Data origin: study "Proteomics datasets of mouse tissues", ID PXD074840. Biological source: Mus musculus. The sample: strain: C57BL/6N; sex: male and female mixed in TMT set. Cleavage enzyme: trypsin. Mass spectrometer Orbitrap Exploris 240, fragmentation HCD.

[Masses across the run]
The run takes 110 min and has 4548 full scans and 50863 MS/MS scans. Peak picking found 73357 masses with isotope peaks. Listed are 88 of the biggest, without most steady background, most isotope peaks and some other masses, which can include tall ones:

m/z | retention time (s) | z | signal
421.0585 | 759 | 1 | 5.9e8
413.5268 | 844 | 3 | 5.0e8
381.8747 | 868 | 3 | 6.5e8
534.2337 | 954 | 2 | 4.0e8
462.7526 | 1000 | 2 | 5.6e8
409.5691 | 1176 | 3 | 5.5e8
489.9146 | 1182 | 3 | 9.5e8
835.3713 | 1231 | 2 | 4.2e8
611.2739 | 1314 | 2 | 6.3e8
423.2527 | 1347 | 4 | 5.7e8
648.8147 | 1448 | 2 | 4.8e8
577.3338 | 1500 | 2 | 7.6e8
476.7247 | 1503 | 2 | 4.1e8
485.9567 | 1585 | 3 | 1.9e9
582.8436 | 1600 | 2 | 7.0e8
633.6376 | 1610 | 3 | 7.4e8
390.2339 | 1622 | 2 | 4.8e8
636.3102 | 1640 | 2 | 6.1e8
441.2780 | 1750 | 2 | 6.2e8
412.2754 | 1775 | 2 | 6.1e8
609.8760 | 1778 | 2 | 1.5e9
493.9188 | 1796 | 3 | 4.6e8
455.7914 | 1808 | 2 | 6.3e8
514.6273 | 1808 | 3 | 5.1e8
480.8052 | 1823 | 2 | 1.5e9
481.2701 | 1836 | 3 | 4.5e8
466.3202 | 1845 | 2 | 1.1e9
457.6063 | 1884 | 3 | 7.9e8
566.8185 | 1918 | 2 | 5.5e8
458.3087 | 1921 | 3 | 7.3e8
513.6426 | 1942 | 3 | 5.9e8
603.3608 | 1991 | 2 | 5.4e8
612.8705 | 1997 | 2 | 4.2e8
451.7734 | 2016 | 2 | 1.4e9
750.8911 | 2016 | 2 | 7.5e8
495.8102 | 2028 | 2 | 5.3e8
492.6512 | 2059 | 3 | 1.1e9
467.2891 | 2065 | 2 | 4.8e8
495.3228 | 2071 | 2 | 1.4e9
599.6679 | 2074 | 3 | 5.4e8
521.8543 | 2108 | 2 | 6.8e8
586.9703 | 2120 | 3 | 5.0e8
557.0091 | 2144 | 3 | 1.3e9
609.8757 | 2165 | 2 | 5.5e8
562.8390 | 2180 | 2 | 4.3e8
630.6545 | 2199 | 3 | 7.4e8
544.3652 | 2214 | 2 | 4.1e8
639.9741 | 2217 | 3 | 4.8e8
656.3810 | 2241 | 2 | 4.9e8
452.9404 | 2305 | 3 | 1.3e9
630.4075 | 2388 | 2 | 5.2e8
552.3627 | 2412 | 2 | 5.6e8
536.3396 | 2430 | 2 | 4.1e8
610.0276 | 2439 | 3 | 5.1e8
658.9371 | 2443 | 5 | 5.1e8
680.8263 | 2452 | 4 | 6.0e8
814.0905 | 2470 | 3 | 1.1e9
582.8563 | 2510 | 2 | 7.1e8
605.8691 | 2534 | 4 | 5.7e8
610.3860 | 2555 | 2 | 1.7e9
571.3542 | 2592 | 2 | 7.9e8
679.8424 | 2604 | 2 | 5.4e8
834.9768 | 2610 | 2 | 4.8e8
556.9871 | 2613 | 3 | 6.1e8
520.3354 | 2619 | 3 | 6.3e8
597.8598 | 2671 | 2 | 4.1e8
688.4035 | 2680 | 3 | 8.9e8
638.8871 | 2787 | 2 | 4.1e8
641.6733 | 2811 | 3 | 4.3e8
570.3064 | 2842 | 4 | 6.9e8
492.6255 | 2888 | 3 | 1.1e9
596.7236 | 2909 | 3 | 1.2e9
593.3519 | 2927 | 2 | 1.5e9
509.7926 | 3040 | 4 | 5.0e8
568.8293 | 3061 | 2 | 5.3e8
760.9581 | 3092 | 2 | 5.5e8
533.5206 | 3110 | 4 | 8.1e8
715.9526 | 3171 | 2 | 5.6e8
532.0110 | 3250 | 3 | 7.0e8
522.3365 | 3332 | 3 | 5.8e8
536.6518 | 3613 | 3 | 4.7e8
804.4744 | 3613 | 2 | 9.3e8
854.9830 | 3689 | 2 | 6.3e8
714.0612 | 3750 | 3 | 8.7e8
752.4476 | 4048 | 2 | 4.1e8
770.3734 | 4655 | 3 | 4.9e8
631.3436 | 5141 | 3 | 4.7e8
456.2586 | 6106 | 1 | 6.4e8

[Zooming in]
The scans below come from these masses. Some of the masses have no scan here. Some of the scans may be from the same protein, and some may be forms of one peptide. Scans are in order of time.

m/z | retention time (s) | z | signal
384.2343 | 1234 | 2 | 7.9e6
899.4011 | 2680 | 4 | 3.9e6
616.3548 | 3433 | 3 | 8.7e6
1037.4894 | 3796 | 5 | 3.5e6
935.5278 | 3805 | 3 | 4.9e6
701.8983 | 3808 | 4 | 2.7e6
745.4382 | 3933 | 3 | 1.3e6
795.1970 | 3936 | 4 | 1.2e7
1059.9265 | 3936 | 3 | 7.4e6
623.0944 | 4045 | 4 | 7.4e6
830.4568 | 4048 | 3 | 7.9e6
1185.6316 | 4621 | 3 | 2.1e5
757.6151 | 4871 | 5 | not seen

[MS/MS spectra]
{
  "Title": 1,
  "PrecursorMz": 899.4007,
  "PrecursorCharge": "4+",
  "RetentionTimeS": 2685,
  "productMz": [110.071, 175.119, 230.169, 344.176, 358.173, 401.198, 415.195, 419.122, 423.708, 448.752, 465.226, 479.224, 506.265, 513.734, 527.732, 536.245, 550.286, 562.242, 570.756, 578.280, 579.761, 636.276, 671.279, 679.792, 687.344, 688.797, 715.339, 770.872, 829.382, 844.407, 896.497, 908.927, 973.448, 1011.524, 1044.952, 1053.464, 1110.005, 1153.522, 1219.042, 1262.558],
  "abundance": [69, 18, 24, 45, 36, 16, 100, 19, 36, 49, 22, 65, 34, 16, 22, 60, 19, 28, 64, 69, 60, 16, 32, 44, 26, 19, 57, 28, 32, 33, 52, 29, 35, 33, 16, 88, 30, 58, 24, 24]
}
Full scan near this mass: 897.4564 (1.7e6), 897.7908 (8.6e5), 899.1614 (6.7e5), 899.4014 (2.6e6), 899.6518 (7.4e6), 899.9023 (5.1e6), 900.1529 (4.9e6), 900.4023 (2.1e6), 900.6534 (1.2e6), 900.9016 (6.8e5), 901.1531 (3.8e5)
Call: (+229.16)-STC(+57.02)HNQNSMSIC(+57.02)EEFSQQADDK(+229.16)GC(+57.02)FR
Conf.: confident
Annotated peaks: 415.195: b5^2, 1053.464: y15^2, 578.280: b3, 110.071: immonium H, 479.224: b6^2, 570.756: b8-H2O^2, 536.245: b7^2, 579.761: b8^2, 1153.522: y17^2, 715.339: b4, 896.497: y5, 448.752: y5^2, 679.792: b10-H2O^2, 358.173: b4^2, 973.448: y14^2, 506.265: y6^2, 844.407: y12^2, 1011.524: y6, 829.382: b5, 1110.005: y16^2, 908.927: y13^2, 770.872: y11^2, 687.344: a4, 230.169: whole tag, 1262.558: y19^2, 1219.042: y18^2, 527.732: b7-NH3^2, 688.797: b10^2, 419.122: internal C(+57.02)EE, 550.286: a3, 175.119: y1, 1044.952: y15-NH3^2, 636.276: b9-H2O^2

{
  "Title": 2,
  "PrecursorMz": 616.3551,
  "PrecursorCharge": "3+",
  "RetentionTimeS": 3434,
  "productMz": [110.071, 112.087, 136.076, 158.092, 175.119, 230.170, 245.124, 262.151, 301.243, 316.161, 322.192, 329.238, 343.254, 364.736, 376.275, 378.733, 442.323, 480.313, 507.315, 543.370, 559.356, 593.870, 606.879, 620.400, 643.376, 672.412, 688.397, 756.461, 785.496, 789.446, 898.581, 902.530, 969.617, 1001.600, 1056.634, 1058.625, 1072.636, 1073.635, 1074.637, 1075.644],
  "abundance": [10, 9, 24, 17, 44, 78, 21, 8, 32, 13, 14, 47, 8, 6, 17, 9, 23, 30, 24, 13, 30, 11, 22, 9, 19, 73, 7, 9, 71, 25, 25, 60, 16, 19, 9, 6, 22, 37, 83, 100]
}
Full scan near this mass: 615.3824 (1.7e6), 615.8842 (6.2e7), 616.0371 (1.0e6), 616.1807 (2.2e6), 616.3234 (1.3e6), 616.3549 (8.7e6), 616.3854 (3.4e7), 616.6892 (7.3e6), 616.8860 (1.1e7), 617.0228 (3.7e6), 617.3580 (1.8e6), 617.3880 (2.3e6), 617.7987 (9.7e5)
Call: (+229.16)-IHYLLNEDIMK(+229.16)
Conf.: confident
Annotated peaks: 230.170: whole tag, 480.313: b2, 136.076: immonium Y, 507.315: y2, 643.376: b3, 376.275: y1, 322.192: b3^2, 110.071: immonium H, 620.400: y3, 378.733: b4^2, 756.461: b4, 343.254: b1
Probable co-eluting peptide: (+229.16)-VLTEIIASR (2+), giving 175.119: y1, 262.151: y2, 442.323: b2, 543.370: b3, 559.356: y5, 672.412: b4, 688.397: y6, 785.496: b5, 789.446: y7, 898.581: b6, 902.530: y8, 969.617: b7

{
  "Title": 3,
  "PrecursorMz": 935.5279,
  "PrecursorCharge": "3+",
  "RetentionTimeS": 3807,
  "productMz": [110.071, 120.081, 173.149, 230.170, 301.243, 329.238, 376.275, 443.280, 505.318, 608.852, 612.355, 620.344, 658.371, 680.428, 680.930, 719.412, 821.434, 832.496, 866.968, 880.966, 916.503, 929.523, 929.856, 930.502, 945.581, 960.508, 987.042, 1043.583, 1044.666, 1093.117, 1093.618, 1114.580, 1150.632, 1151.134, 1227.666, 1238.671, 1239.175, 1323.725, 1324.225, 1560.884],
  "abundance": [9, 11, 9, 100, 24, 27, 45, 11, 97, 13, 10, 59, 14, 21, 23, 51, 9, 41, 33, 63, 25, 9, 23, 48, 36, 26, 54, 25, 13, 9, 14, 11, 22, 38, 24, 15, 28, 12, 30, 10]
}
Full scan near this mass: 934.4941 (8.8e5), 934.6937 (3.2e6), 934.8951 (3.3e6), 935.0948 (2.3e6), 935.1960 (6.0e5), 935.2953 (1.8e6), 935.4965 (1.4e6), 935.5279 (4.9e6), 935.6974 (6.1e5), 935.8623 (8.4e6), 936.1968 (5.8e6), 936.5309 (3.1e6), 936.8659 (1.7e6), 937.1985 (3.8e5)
Call: (+229.16)-VNTNYRPGLPFSGQVLLVDEK(+229.16)
Conf.: confident
Annotated peaks: 230.170: whole tag, 505.318: y2, 880.966: b14^2, 620.344: y3, 987.042: b16^2, 719.412: y4, 930.502: b15^2, 376.275: y1, 832.496: y5, 1151.134: b19^2 isotope, 945.581: y6, 1239.175: y20^2 isotope, 329.238: b1, 960.508: b6-NH3, 1043.583: b17^2, 301.243: a1, 1227.666: b9-NH3, 929.856: parent-NH3^3, 1150.632: b19^2, 1238.671: y20^2, 658.371: b4, 1093.618: b18^2 isotope, 1323.725: b10-H2O, 1114.580: b8-NH3, 443.280: b2, 120.081: immonium F, 1560.884: y12, 821.434: b5, 929.523: parent-H2O^3, 1093.117: b18^2

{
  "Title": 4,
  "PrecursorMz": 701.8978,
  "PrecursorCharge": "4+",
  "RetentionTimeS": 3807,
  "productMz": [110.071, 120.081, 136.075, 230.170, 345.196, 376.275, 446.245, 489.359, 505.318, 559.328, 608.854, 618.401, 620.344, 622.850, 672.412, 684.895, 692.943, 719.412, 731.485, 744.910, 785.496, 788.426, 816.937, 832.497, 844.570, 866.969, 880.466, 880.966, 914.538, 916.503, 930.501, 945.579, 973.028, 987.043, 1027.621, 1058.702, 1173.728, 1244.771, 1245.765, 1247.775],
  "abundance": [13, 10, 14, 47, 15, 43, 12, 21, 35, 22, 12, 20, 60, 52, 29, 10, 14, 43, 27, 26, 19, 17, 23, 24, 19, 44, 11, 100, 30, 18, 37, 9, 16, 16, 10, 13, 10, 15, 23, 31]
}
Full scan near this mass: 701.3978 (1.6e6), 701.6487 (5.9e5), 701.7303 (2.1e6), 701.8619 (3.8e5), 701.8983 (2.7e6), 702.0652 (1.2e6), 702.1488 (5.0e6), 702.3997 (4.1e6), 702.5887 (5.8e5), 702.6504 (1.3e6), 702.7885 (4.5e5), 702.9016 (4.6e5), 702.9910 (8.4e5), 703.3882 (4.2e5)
Same neutral mass as scan 3, in a different charge state and at about the same time. Shared peaks include that scan's b15^2, b16^2, y1, y2, y3, y4, y5 and y6.
Call: (+229.16)-VNTNYRPGLPFSGQVLLVDEK(+229.16)
Conf.: confident
Annotated peaks: 880.966: b14^2, 620.344: y3, 622.850: b9^2, 230.170: whole tag, 376.275: y1, 719.412: y4, 930.501: b15^2, 505.318: y2, 744.910: b11^2, 832.497: y5, 816.937: b13^2, 788.426: b12^2, 987.043: b16^2, 136.075: immonium Y, 120.081: immonium F, 1027.621: y7-NH3, 945.579: y6

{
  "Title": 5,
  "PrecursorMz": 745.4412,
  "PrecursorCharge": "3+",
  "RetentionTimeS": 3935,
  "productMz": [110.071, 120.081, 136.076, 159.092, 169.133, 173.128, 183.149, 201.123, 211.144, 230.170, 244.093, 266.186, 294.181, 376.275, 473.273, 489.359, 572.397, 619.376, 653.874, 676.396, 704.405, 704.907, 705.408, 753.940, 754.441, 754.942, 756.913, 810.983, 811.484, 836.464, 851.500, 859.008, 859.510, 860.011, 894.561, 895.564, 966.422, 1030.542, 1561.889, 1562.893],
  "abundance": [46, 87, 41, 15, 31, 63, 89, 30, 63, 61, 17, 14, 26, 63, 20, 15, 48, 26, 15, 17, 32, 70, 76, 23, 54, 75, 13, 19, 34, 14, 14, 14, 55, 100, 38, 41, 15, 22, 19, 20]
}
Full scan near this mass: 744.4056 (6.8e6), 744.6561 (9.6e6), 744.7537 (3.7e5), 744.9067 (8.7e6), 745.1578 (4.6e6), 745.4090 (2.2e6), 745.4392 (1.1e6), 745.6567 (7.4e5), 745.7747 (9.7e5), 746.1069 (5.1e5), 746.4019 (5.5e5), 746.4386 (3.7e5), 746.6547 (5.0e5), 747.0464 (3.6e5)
Call: (+229.16)-NEK(+229.16)DLTFYYLIK(+229.16)
Conf.: probable
Annotated peaks: 120.081: immonium F, 376.275: y1, 230.170: whole tag, 136.076: immonium Y, 473.273: b4^2, 489.359: y2, 653.874: b7^2

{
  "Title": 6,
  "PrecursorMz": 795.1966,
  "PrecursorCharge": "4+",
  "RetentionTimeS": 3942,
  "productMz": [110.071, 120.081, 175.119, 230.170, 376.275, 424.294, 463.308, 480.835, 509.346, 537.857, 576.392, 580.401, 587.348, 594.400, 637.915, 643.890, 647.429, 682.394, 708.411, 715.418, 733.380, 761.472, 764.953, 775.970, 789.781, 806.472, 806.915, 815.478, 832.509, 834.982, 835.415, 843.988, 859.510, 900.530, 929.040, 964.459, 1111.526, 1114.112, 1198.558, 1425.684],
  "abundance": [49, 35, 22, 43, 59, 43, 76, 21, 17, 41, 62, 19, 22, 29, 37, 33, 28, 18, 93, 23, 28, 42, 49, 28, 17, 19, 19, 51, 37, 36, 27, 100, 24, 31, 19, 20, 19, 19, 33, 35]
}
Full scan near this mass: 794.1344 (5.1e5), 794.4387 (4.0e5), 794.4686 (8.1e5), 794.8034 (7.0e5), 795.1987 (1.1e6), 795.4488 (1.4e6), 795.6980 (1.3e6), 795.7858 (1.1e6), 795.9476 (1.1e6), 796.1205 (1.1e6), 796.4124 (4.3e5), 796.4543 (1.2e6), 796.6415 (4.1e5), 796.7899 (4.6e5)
Call: (+229.16)-IK(+229.16)EEGTGIELTGIGSC(+57.02)EIANALSK(+229.16)
Conf.: confident
Annotated peaks: 843.988: b12^2, 708.411: b9^2, 463.308: y2, 576.392: y3, 376.275: y1, 815.478: b11^2, 764.953: b10^2, 230.170: whole tag, 761.472: y5, 832.509: y6, 834.982: b12-H2O^2, 643.890: b8^2, 900.530: b13^2, 647.429: y4, 587.348: b7^2, 806.472: b11-H2O^2, 929.040: b14^2
Probable co-eluting peptide: (+229.16)-K(+229.16)LFIGGLSFETTEESLR (3+), giving 175.119: y1, 835.415: y7, 964.459: y8, 1111.526: y9, 1198.558: y10, 1425.684: y13

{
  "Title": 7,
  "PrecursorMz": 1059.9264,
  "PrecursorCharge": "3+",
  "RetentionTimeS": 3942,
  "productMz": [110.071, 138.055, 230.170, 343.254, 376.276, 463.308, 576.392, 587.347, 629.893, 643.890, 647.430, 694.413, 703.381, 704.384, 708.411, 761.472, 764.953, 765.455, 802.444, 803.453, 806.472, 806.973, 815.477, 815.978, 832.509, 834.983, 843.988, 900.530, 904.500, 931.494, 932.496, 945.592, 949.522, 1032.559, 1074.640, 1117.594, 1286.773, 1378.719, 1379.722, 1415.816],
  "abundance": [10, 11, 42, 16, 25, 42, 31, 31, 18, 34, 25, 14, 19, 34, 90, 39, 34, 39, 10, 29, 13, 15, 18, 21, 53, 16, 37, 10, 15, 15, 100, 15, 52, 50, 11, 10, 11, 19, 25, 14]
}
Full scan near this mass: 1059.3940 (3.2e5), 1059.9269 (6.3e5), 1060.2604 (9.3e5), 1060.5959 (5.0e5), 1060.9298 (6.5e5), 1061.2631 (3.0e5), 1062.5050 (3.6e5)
The same neutral mass as scan 6, at another charge and at about the same time. Recurring here: scan 6's b12^2, b13^2, y1, y2, y3, y4, y5 and y6.
Call: (+229.16)-IK(+229.16)EEGTGIELTGIGSC(+57.02)EIANALSK(+229.16)
Conf.: confident
Annotated peaks: 708.411: b9^2, 832.509: y6, 463.308: y2, 230.170: whole tag, 761.472: y5, 765.455: b10^2 isotope, 843.988: b12^2, 764.953: b10^2, 643.890: b8^2, 587.347: b7^2, 576.392: y3, 1379.722: y11 isotope, 376.276: y1, 647.430: y4, 815.978: b11^2 isotope, 1378.719: y11, 815.477: b11^2, 343.254: b1, 834.983: b12-H2O^2, 806.973: b11-H2O^2 isotope, 945.592: y7, 1415.816: b9, 806.472: b11-H2O^2, 1286.773: b8, 1074.640: y8, 900.530: b13^2

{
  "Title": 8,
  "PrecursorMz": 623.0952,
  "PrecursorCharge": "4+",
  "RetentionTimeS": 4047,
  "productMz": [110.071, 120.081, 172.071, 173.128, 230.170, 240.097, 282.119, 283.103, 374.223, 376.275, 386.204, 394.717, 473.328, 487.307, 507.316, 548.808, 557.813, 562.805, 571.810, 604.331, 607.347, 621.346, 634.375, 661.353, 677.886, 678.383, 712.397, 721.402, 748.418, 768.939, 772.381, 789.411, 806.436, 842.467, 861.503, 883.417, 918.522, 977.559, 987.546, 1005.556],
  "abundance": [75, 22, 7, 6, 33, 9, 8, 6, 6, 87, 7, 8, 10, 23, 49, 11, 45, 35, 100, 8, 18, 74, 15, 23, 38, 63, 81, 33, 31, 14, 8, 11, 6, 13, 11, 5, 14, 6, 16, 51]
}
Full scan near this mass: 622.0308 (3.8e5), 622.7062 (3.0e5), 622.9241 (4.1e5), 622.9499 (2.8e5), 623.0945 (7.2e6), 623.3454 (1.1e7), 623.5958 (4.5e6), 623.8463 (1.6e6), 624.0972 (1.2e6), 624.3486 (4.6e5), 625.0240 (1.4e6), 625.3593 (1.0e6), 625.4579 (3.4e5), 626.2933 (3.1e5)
Call: (+229.16)-GSIFNLGSHVLSLEQGNMK(+229.16)
Conf.: confident
Annotated peaks: 571.810: b9^2, 376.275: y1, 712.397: b12-H2O^2, 110.071: immonium H, 621.346: b10^2, 678.383: y4, 1005.556: b8, 507.316: y2, 677.886: b11^2, 562.805: b9-H2O^2, 721.402: b12^2, 230.170: whole tag, 748.418: b5, 661.353: y4-NH3, 487.307: b3, 120.081: immonium F, 987.546: b8-H2O, 634.375: b4, 768.939: b13-H2O^2, 918.522: b7, 842.467: b14^2, 789.411: y5-NH3, 861.503: b6, 604.331: y3-NH3, 282.119: internal GSH, 172.071: internal GN, 806.436: y5, 977.559: a8, 374.223: b2

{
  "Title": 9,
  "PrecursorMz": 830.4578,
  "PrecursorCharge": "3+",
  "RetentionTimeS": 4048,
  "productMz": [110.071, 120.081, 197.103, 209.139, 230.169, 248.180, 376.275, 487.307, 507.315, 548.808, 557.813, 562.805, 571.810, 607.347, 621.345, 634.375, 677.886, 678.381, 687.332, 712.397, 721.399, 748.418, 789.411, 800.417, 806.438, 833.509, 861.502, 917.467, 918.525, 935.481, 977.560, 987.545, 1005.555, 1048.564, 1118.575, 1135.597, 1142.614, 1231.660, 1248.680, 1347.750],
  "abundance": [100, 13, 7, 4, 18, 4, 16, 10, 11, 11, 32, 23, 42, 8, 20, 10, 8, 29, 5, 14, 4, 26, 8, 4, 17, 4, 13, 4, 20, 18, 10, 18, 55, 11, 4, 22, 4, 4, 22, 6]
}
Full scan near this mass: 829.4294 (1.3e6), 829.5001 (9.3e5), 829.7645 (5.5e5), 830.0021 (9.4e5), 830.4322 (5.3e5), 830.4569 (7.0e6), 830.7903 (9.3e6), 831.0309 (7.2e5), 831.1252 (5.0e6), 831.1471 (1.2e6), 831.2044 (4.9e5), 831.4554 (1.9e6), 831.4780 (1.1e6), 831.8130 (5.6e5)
Same neutral mass as scan 8, at another charge and at about the same time. Shared peaks include scan 8's b9^2, b10^2, b11^2, b12^2, y1, y2, y4 and y5.
Call: (+229.16)-GSIFNLGSHVLSLEQGNMK(+229.16)
Conf.: confident
Annotated peaks: 110.071: immonium H, 1005.555: b8, 571.810: b9^2, 678.381: y4, 748.418: b5, 562.805: b9-H2O^2, 1135.597: y8, 1248.680: y9, 621.345: b10^2, 918.525: b7, 987.545: b8-H2O, 935.481: y6, 230.169: whole tag, 806.438: y5, 376.275: y1, 712.397: b12-H2O^2, 120.081: immonium F, 861.502: b6, 1048.564: y7, 507.315: y2, 977.560: a8, 634.375: b4, 487.307: b3, 677.886: b11^2, 789.411: y5-NH3, 1347.750: y10, 917.467: y6-H2O, 1142.614: b9, 1231.660: y9-NH3, 1118.575: y8-NH3, 833.509: a6, 721.399: b12^2

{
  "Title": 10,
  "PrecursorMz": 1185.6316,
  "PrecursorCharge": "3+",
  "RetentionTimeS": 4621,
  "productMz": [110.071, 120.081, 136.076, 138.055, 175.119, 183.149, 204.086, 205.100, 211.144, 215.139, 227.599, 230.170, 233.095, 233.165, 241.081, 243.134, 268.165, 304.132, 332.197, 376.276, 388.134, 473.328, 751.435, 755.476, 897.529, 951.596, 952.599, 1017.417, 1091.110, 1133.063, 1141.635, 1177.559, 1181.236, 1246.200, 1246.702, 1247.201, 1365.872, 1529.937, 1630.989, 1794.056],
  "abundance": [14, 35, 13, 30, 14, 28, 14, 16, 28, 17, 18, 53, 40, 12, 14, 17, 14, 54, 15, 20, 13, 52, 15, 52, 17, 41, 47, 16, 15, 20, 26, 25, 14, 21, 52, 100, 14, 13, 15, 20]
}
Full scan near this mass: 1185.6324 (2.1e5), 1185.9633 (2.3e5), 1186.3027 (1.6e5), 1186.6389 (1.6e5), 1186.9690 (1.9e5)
Call: TMAFLEEELPITAC(+57.02)GVYTYGK(+229.16)PVPGLVTLR
Conf.: possible
Annotated peaks: 1247.201: y21^2 2nd isotope, 304.132: b3, 230.170: whole tag, 755.476: y7, 1246.702: y21^2 isotope, 952.599: y9 isotope, 951.596: y9, 233.095: b2, 120.081: immonium F, 1246.200: y21^2, 205.100: a2, 332.197: internal AFL, 1365.872: y11, 268.165: internal PGL, 175.119: y1, 388.134: internal EEE, 136.076: immonium Y

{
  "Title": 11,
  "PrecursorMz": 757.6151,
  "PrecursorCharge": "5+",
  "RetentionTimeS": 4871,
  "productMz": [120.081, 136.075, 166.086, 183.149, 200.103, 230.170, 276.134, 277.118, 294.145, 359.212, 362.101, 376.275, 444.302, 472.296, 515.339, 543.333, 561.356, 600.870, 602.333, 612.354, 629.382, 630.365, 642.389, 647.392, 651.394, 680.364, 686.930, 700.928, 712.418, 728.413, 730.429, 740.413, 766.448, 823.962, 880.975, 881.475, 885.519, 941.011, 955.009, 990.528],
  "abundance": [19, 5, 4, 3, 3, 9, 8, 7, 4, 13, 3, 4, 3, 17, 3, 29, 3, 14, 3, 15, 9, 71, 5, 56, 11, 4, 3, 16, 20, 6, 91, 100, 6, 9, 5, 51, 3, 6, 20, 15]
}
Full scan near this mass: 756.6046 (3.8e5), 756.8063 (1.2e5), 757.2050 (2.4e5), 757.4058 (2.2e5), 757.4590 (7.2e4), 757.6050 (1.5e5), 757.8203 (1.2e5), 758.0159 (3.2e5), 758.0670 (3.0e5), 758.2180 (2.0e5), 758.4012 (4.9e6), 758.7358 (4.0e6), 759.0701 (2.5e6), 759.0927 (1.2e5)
Call: (+229.16)-TMAFLEEELPITAC(+57.02)GVYTYGK(+229.16)PVPGLVTLR
Conf.: possible
Annotated peaks: 120.081: immonium F, 230.170: whole tag, 136.075: immonium Y, 680.364: b4

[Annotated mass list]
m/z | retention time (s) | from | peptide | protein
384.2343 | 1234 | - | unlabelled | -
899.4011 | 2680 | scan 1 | (+229.16)-STC(+57.02)HNQNSMSIC(+57.02)EEFSQQADDK(+229.16)GC(+57.02)FR | Pzp
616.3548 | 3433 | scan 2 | (+229.16)-IHYLLNEDIMK(+229.16) | Pzp
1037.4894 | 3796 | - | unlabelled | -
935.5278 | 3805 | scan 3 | (+229.16)-VNTNYRPGLPFSGQVLLVDEK(+229.16) | Pzp
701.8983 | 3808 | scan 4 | (+229.16)-VNTNYRPGLPFSGQVLLVDEK(+229.16) | Pzp
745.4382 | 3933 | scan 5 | (+229.16)-NEK(+229.16)DLTFYYLIK(+229.16) | Pzp
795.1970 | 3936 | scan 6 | (+229.16)-IK(+229.16)EEGTGIELTGIGSC(+57.02)EIANALSK(+229.16) | Pzp
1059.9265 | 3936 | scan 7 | (+229.16)-IK(+229.16)EEGTGIELTGIGSC(+57.02)EIANALSK(+229.16) | Pzp
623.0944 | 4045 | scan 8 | (+229.16)-GSIFNLGSHVLSLEQGNMK(+229.16) | Pzp
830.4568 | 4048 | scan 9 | (+229.16)-GSIFNLGSHVLSLEQGNMK(+229.16) | Pzp
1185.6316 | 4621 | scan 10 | TMAFLEEELPITAC(+57.02)GVYTYGK(+229.16)PVPGLVTLR (uncertain) | Pzp, if the peptide is right
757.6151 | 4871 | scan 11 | (+229.16)-TMAFLEEELPITAC(+57.02)GVYTYGK(+229.16)PVPGLVTLR (uncertain) | Pzp, if the peptide is right

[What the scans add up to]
- Scans 1, 2, 3, 4, 5, 6, 7, 8 and 9: 6 peptides of Pregnancy zone protein (Pzp, Q61838). These scans cover residues 275-300, 325-348, 354-374, 477-499 and 502-520 of its 1495 residues. Scans 10 and 11 may belong here too.